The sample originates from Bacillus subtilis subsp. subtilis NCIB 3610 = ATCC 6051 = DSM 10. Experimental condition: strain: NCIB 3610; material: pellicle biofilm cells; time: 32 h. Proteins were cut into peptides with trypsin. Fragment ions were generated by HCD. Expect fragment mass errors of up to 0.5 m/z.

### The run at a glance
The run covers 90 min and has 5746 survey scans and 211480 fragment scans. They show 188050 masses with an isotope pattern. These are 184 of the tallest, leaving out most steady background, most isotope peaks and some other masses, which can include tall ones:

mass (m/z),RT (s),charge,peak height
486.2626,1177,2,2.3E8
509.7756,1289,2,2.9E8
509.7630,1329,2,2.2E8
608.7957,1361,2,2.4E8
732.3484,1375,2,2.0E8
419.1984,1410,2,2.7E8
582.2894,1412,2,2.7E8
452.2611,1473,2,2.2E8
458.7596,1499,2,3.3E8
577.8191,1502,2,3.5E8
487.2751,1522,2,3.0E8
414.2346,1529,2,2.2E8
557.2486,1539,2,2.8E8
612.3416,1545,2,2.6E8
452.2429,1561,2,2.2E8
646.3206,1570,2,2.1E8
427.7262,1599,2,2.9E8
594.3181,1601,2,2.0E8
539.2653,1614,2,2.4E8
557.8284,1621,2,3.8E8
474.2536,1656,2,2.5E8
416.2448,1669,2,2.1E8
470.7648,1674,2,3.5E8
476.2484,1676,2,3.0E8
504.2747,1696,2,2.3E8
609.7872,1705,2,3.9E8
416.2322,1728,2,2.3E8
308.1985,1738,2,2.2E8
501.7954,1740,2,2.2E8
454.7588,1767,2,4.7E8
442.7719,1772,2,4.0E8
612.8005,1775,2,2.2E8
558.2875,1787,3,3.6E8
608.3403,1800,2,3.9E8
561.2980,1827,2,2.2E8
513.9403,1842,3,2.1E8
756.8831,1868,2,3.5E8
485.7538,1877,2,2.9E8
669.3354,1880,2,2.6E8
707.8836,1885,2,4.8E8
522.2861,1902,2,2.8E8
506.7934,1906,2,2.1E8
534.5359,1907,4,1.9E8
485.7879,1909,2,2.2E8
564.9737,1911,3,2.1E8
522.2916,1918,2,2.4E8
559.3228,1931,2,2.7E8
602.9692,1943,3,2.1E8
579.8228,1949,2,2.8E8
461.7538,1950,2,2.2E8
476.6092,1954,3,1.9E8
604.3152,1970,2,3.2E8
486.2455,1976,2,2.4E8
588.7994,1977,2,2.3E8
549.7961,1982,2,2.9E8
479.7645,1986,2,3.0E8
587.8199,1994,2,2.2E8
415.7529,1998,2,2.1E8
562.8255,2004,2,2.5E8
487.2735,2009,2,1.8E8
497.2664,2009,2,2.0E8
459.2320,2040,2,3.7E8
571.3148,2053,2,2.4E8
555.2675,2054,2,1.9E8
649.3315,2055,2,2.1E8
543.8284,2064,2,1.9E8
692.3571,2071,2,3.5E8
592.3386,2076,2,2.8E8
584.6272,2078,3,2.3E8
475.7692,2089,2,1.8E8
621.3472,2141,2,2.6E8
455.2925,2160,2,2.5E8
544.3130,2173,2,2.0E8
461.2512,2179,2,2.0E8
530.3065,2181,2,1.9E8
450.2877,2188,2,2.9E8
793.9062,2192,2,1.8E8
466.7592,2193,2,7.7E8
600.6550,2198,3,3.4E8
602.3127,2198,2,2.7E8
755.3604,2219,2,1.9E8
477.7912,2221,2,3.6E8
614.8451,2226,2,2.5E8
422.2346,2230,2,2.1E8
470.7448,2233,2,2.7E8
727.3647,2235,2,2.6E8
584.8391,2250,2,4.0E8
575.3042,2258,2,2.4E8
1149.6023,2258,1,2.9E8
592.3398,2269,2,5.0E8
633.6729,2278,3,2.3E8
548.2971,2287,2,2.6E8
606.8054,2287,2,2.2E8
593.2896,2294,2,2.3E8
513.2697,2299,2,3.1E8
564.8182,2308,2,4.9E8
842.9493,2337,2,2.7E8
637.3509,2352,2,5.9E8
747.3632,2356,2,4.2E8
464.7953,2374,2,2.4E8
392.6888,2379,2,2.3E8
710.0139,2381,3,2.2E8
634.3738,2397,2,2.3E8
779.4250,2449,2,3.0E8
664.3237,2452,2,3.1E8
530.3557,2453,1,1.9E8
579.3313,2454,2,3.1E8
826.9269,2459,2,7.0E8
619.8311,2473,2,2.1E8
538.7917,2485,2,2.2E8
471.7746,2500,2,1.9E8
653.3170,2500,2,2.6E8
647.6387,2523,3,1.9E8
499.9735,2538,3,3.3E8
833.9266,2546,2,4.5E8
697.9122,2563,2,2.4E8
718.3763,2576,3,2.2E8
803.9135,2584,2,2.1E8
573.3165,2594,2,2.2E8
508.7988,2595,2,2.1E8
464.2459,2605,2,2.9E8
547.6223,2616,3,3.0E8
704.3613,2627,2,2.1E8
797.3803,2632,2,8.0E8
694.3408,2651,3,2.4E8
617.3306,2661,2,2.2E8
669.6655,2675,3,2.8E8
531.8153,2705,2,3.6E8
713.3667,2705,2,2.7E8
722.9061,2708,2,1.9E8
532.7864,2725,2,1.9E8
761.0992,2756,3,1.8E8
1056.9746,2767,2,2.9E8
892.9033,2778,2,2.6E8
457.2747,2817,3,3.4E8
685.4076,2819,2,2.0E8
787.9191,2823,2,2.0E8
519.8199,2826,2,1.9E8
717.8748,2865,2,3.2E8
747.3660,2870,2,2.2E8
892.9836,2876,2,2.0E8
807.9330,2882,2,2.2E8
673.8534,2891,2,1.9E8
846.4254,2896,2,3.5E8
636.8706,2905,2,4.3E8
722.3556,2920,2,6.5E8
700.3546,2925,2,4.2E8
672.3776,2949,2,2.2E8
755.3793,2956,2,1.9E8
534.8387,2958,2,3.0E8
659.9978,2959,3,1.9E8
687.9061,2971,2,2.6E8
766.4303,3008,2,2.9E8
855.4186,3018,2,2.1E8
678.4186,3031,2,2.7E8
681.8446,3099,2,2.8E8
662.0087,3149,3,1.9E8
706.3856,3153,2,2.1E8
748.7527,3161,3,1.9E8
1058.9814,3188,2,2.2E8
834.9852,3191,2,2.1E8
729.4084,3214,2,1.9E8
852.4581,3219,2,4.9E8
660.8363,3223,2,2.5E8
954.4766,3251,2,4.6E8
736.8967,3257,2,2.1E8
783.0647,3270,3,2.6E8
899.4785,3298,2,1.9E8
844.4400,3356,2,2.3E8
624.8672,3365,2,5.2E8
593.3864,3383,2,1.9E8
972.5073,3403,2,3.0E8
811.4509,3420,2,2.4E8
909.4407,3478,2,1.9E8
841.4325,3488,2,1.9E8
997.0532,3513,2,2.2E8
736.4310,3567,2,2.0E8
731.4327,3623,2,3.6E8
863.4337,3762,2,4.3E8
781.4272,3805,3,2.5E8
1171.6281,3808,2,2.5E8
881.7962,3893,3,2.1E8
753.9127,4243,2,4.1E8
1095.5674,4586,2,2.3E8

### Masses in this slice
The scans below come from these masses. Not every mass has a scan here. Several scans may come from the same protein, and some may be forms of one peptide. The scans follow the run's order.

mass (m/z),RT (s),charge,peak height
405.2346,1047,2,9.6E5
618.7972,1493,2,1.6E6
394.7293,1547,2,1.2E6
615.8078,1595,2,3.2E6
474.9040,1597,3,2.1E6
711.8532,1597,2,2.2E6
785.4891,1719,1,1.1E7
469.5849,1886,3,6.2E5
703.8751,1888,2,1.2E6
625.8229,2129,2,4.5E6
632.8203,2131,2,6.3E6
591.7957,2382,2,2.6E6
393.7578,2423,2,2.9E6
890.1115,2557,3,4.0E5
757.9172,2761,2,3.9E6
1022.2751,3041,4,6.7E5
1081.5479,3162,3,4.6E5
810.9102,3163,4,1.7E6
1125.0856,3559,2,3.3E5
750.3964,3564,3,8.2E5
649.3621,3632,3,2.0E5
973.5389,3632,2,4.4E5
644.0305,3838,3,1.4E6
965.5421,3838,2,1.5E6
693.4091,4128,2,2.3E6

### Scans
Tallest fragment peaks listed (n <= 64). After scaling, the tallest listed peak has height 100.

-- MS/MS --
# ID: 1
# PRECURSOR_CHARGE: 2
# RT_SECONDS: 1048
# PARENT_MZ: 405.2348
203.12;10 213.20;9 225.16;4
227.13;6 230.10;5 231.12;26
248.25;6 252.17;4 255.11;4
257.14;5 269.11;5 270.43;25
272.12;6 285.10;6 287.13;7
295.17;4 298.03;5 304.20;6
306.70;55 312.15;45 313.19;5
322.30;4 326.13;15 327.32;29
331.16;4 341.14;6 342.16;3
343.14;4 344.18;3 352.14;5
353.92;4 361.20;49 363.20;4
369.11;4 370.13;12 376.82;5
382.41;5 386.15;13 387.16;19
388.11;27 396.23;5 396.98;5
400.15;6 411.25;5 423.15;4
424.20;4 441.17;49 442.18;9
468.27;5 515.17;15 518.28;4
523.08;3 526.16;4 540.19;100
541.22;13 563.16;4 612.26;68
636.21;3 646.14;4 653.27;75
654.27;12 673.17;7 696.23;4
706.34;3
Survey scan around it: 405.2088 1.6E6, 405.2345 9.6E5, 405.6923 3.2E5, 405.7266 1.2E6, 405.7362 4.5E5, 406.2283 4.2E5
Candidate: GVIVEHR
Posterior probability: 0.99
Peaks accounted for: 252.17 b3-H2O+ | 312.15 y2+ | 327.32 y5++ | 369.11 b4+ | 423.15 y3-H2O+ | 441.17 y3+ | 442.18 y3+ 13C | 540.19 y4+ | 541.22 y4+ 13C | 653.27 y5+ | 654.27 y5+ 13C

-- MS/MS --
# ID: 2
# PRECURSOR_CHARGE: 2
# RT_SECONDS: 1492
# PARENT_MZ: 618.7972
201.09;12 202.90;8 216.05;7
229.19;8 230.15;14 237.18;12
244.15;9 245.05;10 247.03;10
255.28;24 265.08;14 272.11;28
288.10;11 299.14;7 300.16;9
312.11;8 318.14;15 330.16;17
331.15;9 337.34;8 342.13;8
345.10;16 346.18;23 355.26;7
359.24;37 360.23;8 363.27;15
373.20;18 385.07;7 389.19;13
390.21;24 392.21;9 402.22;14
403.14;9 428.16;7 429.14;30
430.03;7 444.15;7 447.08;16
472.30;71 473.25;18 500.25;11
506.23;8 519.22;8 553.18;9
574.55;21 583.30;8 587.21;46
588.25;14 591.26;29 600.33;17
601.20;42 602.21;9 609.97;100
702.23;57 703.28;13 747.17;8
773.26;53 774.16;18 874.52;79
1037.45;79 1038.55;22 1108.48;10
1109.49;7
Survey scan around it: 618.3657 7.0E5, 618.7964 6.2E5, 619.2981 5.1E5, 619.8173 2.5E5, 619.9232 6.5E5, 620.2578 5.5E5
Candidate: QAYTADDISPR
Posterior probability: 0.99
Peaks accounted for: 272.11 y2+ | 342.13 y3-NH3+ | 345.10 b3-H2O+ | 346.18 b3-NH3+ | 359.24 y3+ | 360.23 y3+ 13C | 363.27 b3+ | 447.08 b4-NH3+ | 472.30 y4+ | 473.25 y4+ 13C | 519.22 y9++ | 587.21 y5+ | 588.25 y5+ 13C | 609.97 precursor-H2O++ | 702.23 y6+ | 703.28 y6+ 13C | 747.17 b7-H2O+ | 773.26 y7+ | 774.16 y7+ 13C | 874.52 y8+ | 1037.45 y9+ | 1038.55 y9+ 13C | 1108.48 y10+ | 1109.49 y10+ 13C

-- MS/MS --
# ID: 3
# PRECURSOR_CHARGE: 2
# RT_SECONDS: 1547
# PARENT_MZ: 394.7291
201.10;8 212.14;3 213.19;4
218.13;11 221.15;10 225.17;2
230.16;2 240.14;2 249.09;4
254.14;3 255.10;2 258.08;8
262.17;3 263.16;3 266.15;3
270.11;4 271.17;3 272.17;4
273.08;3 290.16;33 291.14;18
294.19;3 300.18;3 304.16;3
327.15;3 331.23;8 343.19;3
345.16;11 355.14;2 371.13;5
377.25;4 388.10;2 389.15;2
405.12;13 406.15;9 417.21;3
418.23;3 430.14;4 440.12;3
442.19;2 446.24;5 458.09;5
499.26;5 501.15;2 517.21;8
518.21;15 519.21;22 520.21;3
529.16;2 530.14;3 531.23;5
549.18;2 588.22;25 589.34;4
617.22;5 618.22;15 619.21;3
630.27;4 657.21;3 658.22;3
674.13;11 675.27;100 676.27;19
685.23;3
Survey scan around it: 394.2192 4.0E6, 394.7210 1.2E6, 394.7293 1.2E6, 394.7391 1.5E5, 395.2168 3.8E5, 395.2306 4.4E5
Candidate: LSAADIAK
Posterior probability: 0.99
Peaks accounted for: 201.10 b2+ | 218.13 y2+ | 254.14 b3-H2O+ | 272.17 b3+ | 331.23 y3+ | 343.19 b4+ | 440.12 b5-H2O+ | 446.24 y4+ | 458.09 b5+ | 499.26 y5-H2O+ | 517.21 y5+ | 588.22 y6+ | 589.34 y6+ 13C | 675.27 y7+ | 676.27 y7+ 13C

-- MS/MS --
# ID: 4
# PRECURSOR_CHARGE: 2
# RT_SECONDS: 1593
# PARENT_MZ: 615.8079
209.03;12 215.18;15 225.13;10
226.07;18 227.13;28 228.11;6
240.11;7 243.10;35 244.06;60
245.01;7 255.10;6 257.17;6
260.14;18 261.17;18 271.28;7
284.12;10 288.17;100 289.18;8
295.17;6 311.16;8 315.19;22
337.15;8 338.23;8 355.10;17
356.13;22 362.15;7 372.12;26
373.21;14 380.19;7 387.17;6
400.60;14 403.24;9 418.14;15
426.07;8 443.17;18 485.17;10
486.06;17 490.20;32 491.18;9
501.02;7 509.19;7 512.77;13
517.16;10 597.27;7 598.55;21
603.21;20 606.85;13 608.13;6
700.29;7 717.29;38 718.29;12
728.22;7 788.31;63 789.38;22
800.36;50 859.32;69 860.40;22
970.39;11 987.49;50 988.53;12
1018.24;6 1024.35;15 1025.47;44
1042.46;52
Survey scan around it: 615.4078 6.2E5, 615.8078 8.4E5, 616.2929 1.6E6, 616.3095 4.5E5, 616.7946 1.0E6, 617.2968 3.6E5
Candidate: DQQAANISDIR
Posterior probability: 0.99
Peaks accounted for: 226.07 b2-H2O+ | 227.13 b2-NH3+ | 244.06 b2+ | 271.28 y2-NH3+ | 288.17 y2+ | 355.10 b3-NH3+ | 372.12 b3+ | 403.24 y3+ | 426.07 b4-NH3+ | 443.17 b4+ | 490.20 y4+ | 491.18 y4+ 13C | 603.21 y5+ | 606.85 precursor-H2O++ | 700.29 y6-NH3+ | 717.29 y6+ | 718.29 y6+ 13C | 788.31 y7+ | 789.38 y7+ 13C | 859.32 y8+ | 860.40 y8+ 13C | 987.49 y9+ | 988.53 y9+ 13C

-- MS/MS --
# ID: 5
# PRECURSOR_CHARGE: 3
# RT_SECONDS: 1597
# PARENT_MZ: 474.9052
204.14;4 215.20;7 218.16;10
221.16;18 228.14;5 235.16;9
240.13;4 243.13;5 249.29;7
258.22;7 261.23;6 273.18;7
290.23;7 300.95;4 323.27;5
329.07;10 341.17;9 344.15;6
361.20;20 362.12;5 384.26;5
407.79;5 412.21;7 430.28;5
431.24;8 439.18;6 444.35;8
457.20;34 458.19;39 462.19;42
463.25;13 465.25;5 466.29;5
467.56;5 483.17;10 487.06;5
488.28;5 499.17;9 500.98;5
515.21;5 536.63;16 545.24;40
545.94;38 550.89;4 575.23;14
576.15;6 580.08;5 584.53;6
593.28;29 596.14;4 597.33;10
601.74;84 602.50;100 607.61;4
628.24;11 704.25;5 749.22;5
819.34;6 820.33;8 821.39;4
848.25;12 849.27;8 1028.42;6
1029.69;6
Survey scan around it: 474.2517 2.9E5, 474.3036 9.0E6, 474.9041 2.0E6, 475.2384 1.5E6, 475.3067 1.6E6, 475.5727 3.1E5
Candidate: GYLNRDELTADR
Posterior probability: 0.99
Peaks accounted for: 221.16 b2+ | 290.23 y2+ | 361.20 y3+ | 362.12 y3+ 13C | 431.24 b4-NH3+ | 462.19 y4+ | 463.25 y4+ 13C | 488.28 y8++ | 545.24 y9++ | 575.23 y5+ | 576.15 y5+ 13C | 593.28 y10-NH3++ or y10-H2O++ | 601.74 y10++ | 704.25 y6+ | 819.34 y7+ | 848.25 b7+ | 849.27 b7+ 13C

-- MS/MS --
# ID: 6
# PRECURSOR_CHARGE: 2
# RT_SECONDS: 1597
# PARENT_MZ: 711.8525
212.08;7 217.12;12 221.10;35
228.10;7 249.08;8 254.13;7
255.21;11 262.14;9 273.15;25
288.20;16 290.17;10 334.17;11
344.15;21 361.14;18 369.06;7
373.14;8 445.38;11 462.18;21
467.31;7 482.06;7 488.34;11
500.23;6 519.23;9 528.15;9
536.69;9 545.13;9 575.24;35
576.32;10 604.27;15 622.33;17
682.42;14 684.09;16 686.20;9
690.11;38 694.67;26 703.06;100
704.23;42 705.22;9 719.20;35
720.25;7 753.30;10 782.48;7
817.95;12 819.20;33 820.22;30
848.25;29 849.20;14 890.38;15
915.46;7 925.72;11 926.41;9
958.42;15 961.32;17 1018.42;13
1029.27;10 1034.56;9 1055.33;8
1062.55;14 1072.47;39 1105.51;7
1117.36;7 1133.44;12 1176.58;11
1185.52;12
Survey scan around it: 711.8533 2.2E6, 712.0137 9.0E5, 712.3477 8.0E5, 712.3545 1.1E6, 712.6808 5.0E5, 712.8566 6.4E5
The same neutral mass as scan 5, at another charge and at about the same time. Recurring here: that scan's b7+, y2+, y3+, y4+, y5+, y7+, y8++ and y9++.
Candidate: GYLNRDELTADR
Posterior probability: 0.99
Peaks accounted for: 221.10 b2+ | 273.15 y2-NH3+ | 290.17 y2+ | 334.17 b3+ | 361.14 y3+ | 462.18 y4+ | 488.34 y8++ | 545.13 y9++ | 575.24 y5+ | 604.27 b5+ | 686.20 y6-H2O+ | 703.06 precursor-H2O++ | 719.20 b6+ | 720.25 b6+ 13C | 819.20 y7+ | 848.25 b7+ | 849.20 b7+ 13C | 958.42 y8-NH3+ | 961.32 b8+ | 1062.55 b9+ | 1072.47 y9-NH3+ | 1105.51 a10+ | 1133.44 b10+ | 1185.52 y10-NH3+

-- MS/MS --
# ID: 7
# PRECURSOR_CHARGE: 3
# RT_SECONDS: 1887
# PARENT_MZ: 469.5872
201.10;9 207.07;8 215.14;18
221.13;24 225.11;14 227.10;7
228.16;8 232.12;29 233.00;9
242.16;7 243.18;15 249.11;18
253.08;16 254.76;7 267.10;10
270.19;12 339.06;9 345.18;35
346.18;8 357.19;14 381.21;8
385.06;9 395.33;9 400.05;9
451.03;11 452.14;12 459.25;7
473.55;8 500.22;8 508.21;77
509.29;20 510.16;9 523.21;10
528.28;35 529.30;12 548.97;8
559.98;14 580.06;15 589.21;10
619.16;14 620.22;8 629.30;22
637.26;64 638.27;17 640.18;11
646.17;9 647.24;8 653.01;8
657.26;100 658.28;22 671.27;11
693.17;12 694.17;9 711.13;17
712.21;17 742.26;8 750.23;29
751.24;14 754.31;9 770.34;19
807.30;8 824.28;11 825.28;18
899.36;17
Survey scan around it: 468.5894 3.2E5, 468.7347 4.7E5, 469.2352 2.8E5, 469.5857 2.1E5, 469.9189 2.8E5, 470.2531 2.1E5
Candidate: RLSNGELEYLGR
Posterior probability: 0.99
Peaks accounted for: 232.12 y2+ | 242.16 a2+ | 253.08 b2-NH3+ | 254.76 y4++ | 270.19 b2+ | 345.18 y3+ | 357.19 b3+ | 500.22 a5+ | 508.21 y4+ | 509.29 y4+ 13C | 528.28 b5+ | 529.30 b5+ 13C | 637.26 y5+ | 638.27 y5+ 13C | 657.26 b6+ | 658.28 b6+ 13C | 770.34 b7+ | 899.36 b8+

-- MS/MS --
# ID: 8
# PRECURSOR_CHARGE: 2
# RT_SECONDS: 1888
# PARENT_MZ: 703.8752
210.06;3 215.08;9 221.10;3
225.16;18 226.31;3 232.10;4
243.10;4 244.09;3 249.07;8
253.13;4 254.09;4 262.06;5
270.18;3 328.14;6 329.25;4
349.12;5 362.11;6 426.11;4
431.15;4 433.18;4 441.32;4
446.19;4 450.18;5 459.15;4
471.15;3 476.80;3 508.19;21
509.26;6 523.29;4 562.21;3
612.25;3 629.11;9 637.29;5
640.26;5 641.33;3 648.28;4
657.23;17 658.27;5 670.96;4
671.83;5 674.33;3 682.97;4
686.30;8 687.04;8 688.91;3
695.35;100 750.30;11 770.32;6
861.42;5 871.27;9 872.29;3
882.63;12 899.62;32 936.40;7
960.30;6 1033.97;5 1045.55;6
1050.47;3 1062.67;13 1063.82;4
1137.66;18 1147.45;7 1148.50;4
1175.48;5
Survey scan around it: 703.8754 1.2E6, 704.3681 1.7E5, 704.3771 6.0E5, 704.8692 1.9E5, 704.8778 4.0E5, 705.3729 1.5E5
The same neutral mass as scan 7, at another charge and at about the same time. Recurring here: scan 7's b2+, b6+, b7+, b8+, y2+, y4+ and y5+.
Candidate: RLSNGELEYLGR
Posterior probability: 0.99
Peaks accounted for: 215.08 y2-NH3+ | 232.10 y2+ | 253.13 b2-NH3+ | 270.18 b2+ | 328.14 y3-NH3+ | 471.15 b4+ | 508.19 y4+ | 509.26 y4+ 13C | 637.29 y5+ | 640.26 b6-NH3+ | 657.23 b6+ | 658.27 b6+ 13C | 750.30 y6+ | 770.32 b7+ | 861.42 y7-H2O+ | 899.62 b8+ | 936.40 y8+ | 1050.47 y9+ | 1137.66 y10+ | 1175.48 b10+

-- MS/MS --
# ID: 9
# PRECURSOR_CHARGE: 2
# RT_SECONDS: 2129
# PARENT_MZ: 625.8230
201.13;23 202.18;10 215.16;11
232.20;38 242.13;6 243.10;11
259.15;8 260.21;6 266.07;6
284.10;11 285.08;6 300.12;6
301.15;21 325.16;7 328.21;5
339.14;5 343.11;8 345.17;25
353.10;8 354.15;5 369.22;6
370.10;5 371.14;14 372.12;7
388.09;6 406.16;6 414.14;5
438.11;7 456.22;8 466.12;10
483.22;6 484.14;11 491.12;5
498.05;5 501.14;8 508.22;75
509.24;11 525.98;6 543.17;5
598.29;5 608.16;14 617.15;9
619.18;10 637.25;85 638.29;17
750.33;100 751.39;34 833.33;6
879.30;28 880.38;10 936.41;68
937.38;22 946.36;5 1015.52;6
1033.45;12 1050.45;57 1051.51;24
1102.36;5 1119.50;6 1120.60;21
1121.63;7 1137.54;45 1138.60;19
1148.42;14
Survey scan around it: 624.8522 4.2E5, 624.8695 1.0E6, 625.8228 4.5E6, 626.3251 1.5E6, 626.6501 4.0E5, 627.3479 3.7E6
Relative to scan 8, this peptide measures about 156.10 Da lighter. The peaks in common include that scan's y2+, y4+, y5+, y6+, y8+, y9+ and y10+. Shifted by that mass: that scan's b6+ to 501.14 (b5+ here).
Candidate: LSNGELEYLGR
Posterior probability: 0.99
Peaks accounted for: 201.13 b2+ | 232.20 y2+ | 328.21 y3-NH3+ | 345.17 y3+ | 372.12 b4+ | 483.22 b5-H2O+ | 484.14 b5-NH3+ | 491.12 y4-NH3+ | 501.14 b5+ | 508.22 y4+ | 509.24 y4+ 13C | 619.18 y5-H2O+ | 637.25 y5+ | 638.29 y5+ 13C | 750.33 y6+ | 751.39 y6+ 13C | 879.30 y7+ | 880.38 y7+ 13C | 936.41 y8+ | 937.38 y8+ 13C | 1033.45 y9-NH3+ | 1050.45 y9+ | 1051.51 y9+ 13C | 1119.50 y10-H2O+ | 1137.54 y10+ | 1138.60 y10+ 13C

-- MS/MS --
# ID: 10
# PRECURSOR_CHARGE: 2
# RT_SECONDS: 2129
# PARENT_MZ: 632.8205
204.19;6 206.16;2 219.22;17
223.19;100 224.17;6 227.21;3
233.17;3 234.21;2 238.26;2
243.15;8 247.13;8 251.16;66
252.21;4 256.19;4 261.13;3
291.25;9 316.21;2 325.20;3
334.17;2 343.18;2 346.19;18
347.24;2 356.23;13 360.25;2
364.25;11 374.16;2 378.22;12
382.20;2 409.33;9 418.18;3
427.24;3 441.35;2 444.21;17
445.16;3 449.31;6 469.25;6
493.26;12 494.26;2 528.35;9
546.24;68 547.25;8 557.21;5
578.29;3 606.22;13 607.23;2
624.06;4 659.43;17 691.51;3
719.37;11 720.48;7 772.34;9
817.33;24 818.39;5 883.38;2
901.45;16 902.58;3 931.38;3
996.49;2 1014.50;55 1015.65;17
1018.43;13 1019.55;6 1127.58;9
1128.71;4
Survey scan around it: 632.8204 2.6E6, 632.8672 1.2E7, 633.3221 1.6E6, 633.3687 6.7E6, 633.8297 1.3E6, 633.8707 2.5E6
Candidate: FVSNPYLPGDR
Posterior probability: 0.99
Peaks accounted for: 219.22 a2+ | 247.13 b2+ | 316.21 b3-H2O+ | 334.17 b3+ | 409.33 y7++ | 427.24 y4-NH3+ | 444.21 y4+ | 445.16 y4+ 13C | 528.35 b5-NH3+ | 557.21 y5+ | 817.33 y7+ | 818.39 y7+ 13C | 901.45 b8-NH3+ | 902.58 b8-NH3+ 13C | 931.38 y8+ | 1018.43 y9+ | 1019.55 y9+ 13C

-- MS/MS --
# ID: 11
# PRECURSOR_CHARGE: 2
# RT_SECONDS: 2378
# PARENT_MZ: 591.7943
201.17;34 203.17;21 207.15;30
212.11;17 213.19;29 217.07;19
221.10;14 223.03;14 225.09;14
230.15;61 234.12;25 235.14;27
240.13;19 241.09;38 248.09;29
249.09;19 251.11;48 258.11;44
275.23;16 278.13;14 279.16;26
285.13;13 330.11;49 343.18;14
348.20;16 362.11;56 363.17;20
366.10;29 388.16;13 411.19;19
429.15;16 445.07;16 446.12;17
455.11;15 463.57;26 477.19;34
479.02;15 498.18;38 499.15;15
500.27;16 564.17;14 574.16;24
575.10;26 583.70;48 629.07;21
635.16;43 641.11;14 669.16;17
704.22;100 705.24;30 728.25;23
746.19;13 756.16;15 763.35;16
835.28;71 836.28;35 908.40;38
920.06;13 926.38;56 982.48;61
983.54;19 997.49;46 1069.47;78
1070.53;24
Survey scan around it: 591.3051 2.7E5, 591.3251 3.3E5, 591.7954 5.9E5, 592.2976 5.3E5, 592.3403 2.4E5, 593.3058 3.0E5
Candidate: ISFMLNDSGAK
Posterior probability: 0.99
Peaks accounted for: 201.17 b2+ | 275.23 y3+ | 330.11 b3-H2O+ | 348.20 b3+ | 362.11 y4+ | 477.19 y5+ | 479.02 b4+ | 574.16 b5-H2O+ or y6-NH3+ | 704.22 y7+ | 705.24 y7+ 13C | 835.28 y8+ | 836.28 y8+ 13C | 908.40 b8+ | 982.48 y9+ | 983.54 y9+ 13C | 1069.47 y10+ | 1070.53 y10+ 13C

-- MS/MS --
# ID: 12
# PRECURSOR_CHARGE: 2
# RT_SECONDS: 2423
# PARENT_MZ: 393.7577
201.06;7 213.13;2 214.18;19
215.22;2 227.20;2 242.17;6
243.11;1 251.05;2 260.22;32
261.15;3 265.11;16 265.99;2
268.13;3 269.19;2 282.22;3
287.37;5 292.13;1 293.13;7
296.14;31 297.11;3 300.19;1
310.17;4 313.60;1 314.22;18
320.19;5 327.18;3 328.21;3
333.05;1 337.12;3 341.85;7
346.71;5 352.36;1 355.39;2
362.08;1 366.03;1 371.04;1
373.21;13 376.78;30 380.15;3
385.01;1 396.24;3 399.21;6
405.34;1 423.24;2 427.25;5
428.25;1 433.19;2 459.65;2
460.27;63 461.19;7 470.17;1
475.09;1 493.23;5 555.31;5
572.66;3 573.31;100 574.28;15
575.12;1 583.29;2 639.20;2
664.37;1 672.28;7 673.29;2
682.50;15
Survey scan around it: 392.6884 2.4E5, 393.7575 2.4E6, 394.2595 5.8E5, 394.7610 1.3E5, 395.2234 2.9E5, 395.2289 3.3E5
Candidate: NVISLLK
Posterior probability: 0.99
Peaks accounted for: 214.18 b2+ | 242.17 y2-H2O+ | 260.22 y2+ | 310.17 b3-NH3+ | 327.18 b3+ | 373.21 y3+ | 396.24 b4-H2O+ | 460.27 y4+ | 461.19 y4+ 13C | 555.31 y5-H2O+ | 573.31 y5+ | 574.28 y5+ 13C | 672.28 y6+ | 673.29 y6+ 13C

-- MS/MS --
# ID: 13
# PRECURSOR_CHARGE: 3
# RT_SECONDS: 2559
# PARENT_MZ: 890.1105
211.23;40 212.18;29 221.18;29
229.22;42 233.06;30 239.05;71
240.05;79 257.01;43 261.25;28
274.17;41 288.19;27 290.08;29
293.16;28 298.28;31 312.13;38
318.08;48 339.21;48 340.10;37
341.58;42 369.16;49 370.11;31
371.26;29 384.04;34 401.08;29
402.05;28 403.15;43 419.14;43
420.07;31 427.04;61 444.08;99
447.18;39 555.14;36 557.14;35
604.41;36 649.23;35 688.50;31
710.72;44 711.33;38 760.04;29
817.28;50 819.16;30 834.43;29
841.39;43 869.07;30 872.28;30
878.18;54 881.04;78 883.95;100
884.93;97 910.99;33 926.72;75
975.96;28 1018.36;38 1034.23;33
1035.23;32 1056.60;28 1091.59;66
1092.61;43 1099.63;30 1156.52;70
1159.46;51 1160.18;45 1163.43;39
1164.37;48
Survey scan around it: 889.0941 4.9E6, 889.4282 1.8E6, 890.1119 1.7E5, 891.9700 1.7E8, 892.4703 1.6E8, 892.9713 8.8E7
Against scan 6, the neutral mass is about 1245.62 Da heavier. Recurring here: scan 6's b2+, b5+ and y2+.
Candidate: GYLNRDELTADRFVSNPYLPGDR
Posterior probability: 0.99
Peaks accounted for: 221.18 b2+ | 290.08 y2+ | 444.08 y4+ | 557.14 y5+ | 604.41 b5+ | 710.72 y12++ | 817.28 y7+ | 910.99 y16++ | 926.72 b16++ | 975.96 y17++ | 1018.36 y9+ | 1056.60 b18++ | 1099.63 y10-H2O+

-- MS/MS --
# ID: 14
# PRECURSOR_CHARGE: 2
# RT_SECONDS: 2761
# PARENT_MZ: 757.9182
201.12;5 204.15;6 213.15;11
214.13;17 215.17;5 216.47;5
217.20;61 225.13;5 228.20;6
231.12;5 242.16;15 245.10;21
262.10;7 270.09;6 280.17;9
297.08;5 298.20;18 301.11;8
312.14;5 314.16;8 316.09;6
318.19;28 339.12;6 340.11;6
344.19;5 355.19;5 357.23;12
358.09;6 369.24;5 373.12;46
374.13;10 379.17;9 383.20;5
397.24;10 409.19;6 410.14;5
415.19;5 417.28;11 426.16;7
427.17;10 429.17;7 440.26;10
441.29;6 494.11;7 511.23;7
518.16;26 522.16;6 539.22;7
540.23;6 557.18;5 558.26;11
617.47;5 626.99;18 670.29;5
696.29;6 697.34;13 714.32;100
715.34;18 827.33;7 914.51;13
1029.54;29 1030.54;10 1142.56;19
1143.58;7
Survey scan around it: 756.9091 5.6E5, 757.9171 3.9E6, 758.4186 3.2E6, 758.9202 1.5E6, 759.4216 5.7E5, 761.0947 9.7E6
Candidate: MIQIDSIPVTVNGK
Posterior probability: 0.99
Peaks accounted for: 204.15 y2+ | 217.20 a2+ | 245.10 b2+ | 301.11 y3-NH3+ | 318.19 y3+ | 355.19 b3-H2O+ | 373.12 b3+ | 374.13 b3+ 13C | 417.28 y4+ | 518.16 y5+ | 617.47 y6+ | 626.99 y12-H2O++ | 670.29 b6-H2O+ | 696.29 y7-H2O+ | 697.34 y7-NH3+ | 714.32 y7+ | 715.34 y7+ 13C | 914.51 y9+ | 1029.54 y10+ | 1030.54 y10+ 13C | 1142.56 y11+ | 1143.58 y11+ 13C

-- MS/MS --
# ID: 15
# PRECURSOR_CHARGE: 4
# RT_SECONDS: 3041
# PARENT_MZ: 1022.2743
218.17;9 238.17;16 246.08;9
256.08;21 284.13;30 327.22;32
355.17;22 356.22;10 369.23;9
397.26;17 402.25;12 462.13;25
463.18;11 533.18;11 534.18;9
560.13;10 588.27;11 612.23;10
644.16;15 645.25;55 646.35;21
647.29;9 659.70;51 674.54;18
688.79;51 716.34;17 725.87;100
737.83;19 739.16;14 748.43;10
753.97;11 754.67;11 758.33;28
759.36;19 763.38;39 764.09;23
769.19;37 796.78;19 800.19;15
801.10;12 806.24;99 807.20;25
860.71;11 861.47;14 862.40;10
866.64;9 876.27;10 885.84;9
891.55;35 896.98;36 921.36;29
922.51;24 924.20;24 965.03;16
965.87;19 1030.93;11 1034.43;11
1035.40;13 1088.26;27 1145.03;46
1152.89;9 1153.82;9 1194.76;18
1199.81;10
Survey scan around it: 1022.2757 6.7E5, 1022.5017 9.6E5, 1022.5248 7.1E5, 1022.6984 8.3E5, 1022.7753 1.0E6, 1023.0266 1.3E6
Candidate: SNIGRPLSTLQAHVMDAHMNLQPTGVPGELYIGGEGVAR
Posterior probability: 0.90
Peaks accounted for: 246.08 y2+ | 327.22 y3-H2O+ | 355.17 b4-NH3+ | 402.25 y4+ | 588.27 y6+ | 645.25 y7+ | 646.35 y7+ 13C | 659.70 y13++ | 688.79 b13++ | 737.83 b14++ or y15++ | 758.33 y8+ | 763.38 b21+++ | 921.36 y9+ | 965.03 b18++ | 1030.93 b19++ | 1034.43 y10+

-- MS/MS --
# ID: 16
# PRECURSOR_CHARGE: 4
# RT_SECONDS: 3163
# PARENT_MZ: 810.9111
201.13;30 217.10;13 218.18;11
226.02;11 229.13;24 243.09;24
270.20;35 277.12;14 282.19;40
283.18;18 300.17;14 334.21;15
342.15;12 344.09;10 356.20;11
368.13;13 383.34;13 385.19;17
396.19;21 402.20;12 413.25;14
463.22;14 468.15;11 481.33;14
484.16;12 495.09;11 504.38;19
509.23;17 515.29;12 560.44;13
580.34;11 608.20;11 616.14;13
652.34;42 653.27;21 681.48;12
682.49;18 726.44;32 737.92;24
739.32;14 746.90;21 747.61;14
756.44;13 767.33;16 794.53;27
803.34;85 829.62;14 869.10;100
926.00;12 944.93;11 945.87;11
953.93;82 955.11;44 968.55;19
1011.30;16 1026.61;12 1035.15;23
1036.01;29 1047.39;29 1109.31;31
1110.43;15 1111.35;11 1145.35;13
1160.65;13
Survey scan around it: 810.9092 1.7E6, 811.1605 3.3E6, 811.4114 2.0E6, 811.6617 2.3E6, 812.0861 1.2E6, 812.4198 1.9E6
Candidate: VTVLNQTPTAFYGLMLEDQNHTDHLNIR
Posterior probability: 0.99
Peaks accounted for: 201.13 b2+ | 270.20 y2-H2O+ | 282.19 b3-H2O+ | 300.17 b3+ | 385.19 y3-NH3+ or a4+ | 402.20 y3+ | 413.25 b4+ | 509.23 b5-H2O+ | 515.29 y4+ | 560.44 y9++ | 652.34 y5+ | 653.27 y5+ 13C | 739.32 b7-NH3+ or y18+++ | 756.44 b7+ | 767.33 y6+ | 803.34 y13++ | 953.93 y16++ | 1035.15 y17++

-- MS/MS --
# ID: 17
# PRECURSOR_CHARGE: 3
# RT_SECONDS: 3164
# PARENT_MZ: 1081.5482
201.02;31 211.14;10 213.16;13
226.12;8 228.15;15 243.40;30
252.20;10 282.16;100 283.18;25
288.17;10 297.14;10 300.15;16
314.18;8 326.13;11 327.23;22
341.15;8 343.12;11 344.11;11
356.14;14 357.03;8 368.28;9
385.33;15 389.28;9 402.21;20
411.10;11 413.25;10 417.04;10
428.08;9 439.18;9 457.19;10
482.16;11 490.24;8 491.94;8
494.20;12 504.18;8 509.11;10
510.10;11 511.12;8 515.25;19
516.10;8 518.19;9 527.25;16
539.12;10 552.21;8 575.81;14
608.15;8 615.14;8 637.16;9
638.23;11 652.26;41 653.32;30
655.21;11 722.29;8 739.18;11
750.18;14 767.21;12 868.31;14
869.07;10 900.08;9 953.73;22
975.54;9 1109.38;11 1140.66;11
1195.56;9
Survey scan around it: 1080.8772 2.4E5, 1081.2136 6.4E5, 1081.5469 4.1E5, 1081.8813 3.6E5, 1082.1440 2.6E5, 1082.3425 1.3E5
Candidate: VTVLNQTPTAFYGLMLEDQNHTDHLNIR picked at isotope +2
Posterior probability: 0.80
Other candidates: VTVLNQTPTAFYGLMLEDQN(+0.98)HTDHLNIR picked at isotope +1 0.05
Peaks accounted for, taking the likeliest candidate: 201.02 b2+ | 282.16 b3-H2O+ | 288.17 y2+ | 300.15 b3+ | 402.21 y3+ | 413.25 b4+ | 515.25 y4+ | 516.10 y4+ 13C | 527.25 b5+ | 638.23 b6-NH3+ | 652.26 y5+ | 655.21 b6+ | 767.21 y6+ | 868.31 y7+ or y14++ | 953.73 y16++

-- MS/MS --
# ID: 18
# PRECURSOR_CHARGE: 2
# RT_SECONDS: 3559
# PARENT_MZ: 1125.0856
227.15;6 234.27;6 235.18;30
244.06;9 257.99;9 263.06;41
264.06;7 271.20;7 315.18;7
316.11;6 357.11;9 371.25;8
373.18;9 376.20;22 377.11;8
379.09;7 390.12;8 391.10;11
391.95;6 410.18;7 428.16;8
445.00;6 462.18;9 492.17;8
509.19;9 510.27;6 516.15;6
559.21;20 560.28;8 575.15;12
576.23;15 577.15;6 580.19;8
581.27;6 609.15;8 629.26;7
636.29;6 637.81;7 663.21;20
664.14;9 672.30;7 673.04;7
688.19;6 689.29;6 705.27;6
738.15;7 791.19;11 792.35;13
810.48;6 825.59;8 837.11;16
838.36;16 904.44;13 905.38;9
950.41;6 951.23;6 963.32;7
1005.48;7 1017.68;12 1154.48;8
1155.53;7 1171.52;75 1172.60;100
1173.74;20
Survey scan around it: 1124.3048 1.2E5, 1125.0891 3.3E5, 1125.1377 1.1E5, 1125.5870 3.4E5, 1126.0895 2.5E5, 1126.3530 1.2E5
Candidate: YVIFGGEALQPGLLQSWNEK
Posterior probability: 0.99
Peaks accounted for: 235.18 a2+ | 257.99 y2-H2O+ | 263.06 b2+ | 373.18 y3-NH3+ | 376.20 b3+ | 390.12 y3+ | 559.21 y4-NH3+ | 560.28 y4-NH3+ 13C | 576.23 y4+ | 577.15 y4+ 13C | 580.19 b5+ | 609.15 a6+ | 663.21 y5+ | 664.14 y5+ 13C | 791.19 y6+ | 837.11 b8+ | 904.44 y7+ | 905.38 y7+ 13C | 950.41 b9+ | 1017.68 y8+ | 1154.48 y10-NH3+ | 1155.53 y10-NH3+ 13C | 1171.52 y10+

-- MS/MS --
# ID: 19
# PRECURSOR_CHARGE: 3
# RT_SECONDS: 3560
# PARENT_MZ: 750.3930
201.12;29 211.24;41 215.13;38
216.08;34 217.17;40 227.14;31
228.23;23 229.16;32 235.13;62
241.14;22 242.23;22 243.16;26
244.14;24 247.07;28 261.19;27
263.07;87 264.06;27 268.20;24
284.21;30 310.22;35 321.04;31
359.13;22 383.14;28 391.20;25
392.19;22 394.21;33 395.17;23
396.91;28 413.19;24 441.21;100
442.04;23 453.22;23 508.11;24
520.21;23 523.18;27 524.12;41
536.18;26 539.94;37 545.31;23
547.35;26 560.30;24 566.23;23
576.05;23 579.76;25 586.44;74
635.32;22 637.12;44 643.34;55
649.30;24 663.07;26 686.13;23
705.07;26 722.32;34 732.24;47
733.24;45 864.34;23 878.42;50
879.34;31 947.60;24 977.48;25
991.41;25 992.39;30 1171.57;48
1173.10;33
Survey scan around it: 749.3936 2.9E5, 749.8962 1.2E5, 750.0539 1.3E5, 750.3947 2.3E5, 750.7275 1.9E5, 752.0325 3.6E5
Same neutral mass as scan 18, at another charge and at about the same time. Shared peaks include scan 18's b2+, y4+, y5+ and y10+.
Candidate: YVIFGGEALQPGLLQSWNEK
Posterior probability: 0.85
Peaks accounted for: 235.13 a2+ | 263.07 b2+ | 523.18 b4+ | 539.94 b10++ | 576.05 y4+ | 586.44 y10++ | 637.12 b6+ | 663.07 y5+ | 864.34 y16++ | 1171.57 y10+

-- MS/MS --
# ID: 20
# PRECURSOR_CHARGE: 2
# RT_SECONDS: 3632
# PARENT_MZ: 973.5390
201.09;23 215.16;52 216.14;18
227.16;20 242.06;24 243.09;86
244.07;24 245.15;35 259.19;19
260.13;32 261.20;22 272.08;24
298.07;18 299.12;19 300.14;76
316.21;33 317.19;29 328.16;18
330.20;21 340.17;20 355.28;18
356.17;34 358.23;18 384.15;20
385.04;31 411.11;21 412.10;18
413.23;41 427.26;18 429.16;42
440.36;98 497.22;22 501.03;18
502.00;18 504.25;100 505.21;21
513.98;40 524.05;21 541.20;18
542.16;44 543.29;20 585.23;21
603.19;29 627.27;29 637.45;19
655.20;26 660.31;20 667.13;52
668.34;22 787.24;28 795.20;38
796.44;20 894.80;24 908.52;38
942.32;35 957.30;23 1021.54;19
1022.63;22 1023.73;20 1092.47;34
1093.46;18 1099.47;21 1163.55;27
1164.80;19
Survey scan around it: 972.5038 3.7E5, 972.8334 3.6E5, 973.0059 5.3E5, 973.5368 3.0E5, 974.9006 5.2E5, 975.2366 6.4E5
Candidate: IELGEIQAALLQYPM(+15.99)IK
Posterior probability: 0.99
Peaks accounted for: 215.16 a2+ | 242.06 y2-H2O+ | 243.09 b2+ | 260.13 y2+ | 328.16 a3+ | 356.17 b3+ | 413.23 b4+ | 504.25 y4+ | 505.21 y4+ 13C | 524.05 b5-H2O+ | 542.16 b5+ | 543.29 b5+ 13C | 627.27 a6+ | 655.20 b6+ | 667.13 y5+ | 795.20 y6+ | 908.52 y7+ | 1021.54 y8+ | 1092.47 y9+ | 1093.46 y9+ 13C | 1163.55 y10+

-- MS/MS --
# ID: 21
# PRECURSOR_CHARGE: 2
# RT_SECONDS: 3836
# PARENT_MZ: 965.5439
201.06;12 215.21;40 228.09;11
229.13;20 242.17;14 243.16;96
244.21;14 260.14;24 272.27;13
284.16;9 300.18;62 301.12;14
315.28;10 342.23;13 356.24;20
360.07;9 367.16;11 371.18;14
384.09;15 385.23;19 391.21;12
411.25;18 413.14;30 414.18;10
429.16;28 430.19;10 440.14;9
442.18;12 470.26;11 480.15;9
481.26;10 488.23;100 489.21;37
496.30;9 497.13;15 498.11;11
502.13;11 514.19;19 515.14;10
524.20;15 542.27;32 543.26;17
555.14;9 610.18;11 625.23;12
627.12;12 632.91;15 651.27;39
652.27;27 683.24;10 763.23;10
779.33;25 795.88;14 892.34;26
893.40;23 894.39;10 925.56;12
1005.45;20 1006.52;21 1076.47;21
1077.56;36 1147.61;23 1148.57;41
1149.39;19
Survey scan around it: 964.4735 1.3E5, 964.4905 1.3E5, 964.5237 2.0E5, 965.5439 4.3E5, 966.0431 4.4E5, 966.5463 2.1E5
Compared with scan 20, the neutral mass is about 15.99 Da lighter. Recurring here: that scan's b2+, b3+, b4+, b5+ and y2+. Moved by the same mass: that scan's y4+ to 488.23, y5+ to 651.27, y6+ to 779.33, y7+ to 892.34, y8+ to 1005.45.
Candidate: IELGEIQAALLQYPMIK
Posterior probability: 0.99
Peaks accounted for: 215.21 a2+ | 242.17 y2-H2O+ | 243.16 b2+ | 260.14 y2+ | 356.24 b3+ | 385.23 a4+ | 391.21 y3+ | 413.14 b4+ | 414.18 b4+ 13C | 470.26 y4-H2O+ | 488.23 y4+ | 489.21 y4+ 13C | 514.19 a5+ | 524.20 b5-H2O+ | 542.27 b5+ | 651.27 y5+ | 779.33 y6+ | 892.34 y7+ | 925.56 b9+ | 1005.45 y8+ | 1076.47 y9+ | 1147.61 y10+

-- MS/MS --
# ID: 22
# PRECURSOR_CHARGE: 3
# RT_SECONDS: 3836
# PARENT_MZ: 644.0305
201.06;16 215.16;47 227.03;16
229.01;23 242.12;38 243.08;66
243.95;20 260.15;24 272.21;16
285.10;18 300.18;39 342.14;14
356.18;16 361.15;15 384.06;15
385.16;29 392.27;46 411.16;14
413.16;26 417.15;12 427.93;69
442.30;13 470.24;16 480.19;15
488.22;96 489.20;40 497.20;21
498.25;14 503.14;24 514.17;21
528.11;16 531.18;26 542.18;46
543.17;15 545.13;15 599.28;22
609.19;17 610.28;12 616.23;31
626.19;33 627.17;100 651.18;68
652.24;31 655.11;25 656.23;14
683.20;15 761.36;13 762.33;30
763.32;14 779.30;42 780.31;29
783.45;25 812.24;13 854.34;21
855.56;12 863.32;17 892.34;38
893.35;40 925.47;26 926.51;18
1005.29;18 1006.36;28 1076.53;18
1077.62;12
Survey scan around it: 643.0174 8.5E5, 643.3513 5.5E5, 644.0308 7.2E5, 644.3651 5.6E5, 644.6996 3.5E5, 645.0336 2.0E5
Same neutral mass as scan 21, in a different charge state and at about the same time. Recurring here: scan 21's b4+, b5+, b9+, y2+, y4+, y5+, y6+ and y9+.
Candidate: IELGEIQAALLQYPMIK
Posterior probability: 0.99
Peaks accounted for: 215.16 a2+ | 242.12 y2-H2O+ | 243.08 b2+ | 260.15 y2+ | 356.18 b3+ | 385.16 a4+ | 413.16 b4+ | 427.93 b8++ | 470.24 y4-H2O+ | 488.22 y4+ | 489.20 y4+ 13C | 503.14 y8++ | 542.18 b5+ | 543.17 b5+ 13C | 651.18 y5+ | 652.24 y5+ 13C | 761.36 y6-H2O+ or b14-H2O++ | 762.33 y6-NH3+ | 763.32 y6-NH3+ 13C | 779.30 y6+ | 783.45 b7+ | 854.34 b8+ | 892.34 y7+ or b16++ | 925.47 b9+ | 926.51 b9+ 13C | 1076.53 y9+ | 1077.62 y9+ 13C

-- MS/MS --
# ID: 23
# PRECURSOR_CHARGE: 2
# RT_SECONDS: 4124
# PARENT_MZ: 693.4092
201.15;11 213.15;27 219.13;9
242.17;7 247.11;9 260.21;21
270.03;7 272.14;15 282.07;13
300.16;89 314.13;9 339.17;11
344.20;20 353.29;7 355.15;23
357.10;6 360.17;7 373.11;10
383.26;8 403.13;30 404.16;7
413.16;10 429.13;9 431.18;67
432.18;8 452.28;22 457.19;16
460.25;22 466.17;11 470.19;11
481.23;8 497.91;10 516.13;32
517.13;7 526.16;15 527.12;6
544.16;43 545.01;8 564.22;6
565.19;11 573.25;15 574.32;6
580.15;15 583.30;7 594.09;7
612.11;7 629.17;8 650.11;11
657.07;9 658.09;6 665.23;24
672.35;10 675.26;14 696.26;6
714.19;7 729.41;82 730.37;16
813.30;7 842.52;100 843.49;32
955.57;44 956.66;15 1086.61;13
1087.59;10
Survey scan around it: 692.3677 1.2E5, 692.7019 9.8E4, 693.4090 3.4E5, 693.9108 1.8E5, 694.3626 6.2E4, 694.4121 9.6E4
Candidate: SPDMIIGVLSILK
Posterior probability: 0.99
Peaks accounted for: 242.17 y2-H2O+ | 260.21 y2+ | 272.14 a3+ | 282.07 b3-H2O+ | 300.16 b3+ | 355.15 y3-H2O+ | 373.11 y3+ | 403.13 a4+ | 413.16 b4-H2O+ | 431.18 b4+ | 432.18 b4+ 13C | 460.25 y4+ | 516.13 a5+ | 526.16 b5-H2O+ | 544.16 b5+ | 545.01 b5+ 13C | 573.25 y5+ | 574.32 y5+ 13C | 629.17 a6+ | 650.11 y12++ | 672.35 y6+ | 696.26 b7-H2O+ | 714.19 b7+ | 729.41 y7+ | 730.37 y7+ 13C | 813.30 b8+ | 842.52 y8+ | 843.49 y8+ 13C | 955.57 y9+ | 956.66 y9+ 13C | 1086.61 y10+ | 1087.59 y10+ 13C

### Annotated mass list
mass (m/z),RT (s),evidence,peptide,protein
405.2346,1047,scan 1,GVIVEHR,ppsB
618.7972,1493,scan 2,QAYTADDISPR,ppsB
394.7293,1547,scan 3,LSAADIAK,ppsB
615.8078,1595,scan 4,DQQAANISDIR,ppsB
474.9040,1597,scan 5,GYLNRDELTADR,ppsB
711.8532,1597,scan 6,GYLNRDELTADR,ppsB
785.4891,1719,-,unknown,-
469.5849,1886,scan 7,RLSNGELEYLGR,ppsB
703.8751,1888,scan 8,RLSNGELEYLGR,ppsB
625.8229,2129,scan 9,LSNGELEYLGR,ppsB
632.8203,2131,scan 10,FVSNPYLPGDR,ppsB
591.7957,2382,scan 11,ISFMLNDSGAK,ppsB
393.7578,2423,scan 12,NVISLLK,ppsB
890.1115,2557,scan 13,GYLNRDELTADRFVSNPYLPGDR,ppsB
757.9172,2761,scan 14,MIQIDSIPVTVNGK,ppsB
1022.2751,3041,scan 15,SNIGRPLSTLQAHVMDAHMNLQPTGVPGELYIGGEGVAR,ppsB
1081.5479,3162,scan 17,VTVLNQTPTAFYGLMLEDQNHTDHLNIR picked at isotope +2 (uncertain),ppsB
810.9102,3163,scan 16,VTVLNQTPTAFYGLMLEDQNHTDHLNIR,ppsB
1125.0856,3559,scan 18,YVIFGGEALQPGLLQSWNEK,ppsB
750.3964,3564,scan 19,YVIFGGEALQPGLLQSWNEK,ppsB
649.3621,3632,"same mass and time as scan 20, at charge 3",IELGEIQAALLQYPM(+15.99)IK,ppsB
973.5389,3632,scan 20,IELGEIQAALLQYPM(+15.99)IK,ppsB
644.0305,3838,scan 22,IELGEIQAALLQYPMIK,ppsB
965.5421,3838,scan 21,IELGEIQAALLQYPMIK,ppsB
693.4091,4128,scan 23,SPDMIIGVLSILK,ppsB

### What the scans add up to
- Scans 1, 2, 3, 4, 5, 6, 7, 8, 9, 10, 11, 12, 13, 14, 15, 16, 17, 18, 19, 20, 21, 22 and 23: 17 peptides of Plipastatin synthase subunit B (ppsB, P39846). These scans cover residues 1560-1572, 1589-1599, 1657-1670, 1732-1779, 1803-1810, 1813-1874, 1884-1895, 1907-1923, 1947-1957, 1973-1986 and 1998-2008 of its 2560 residues.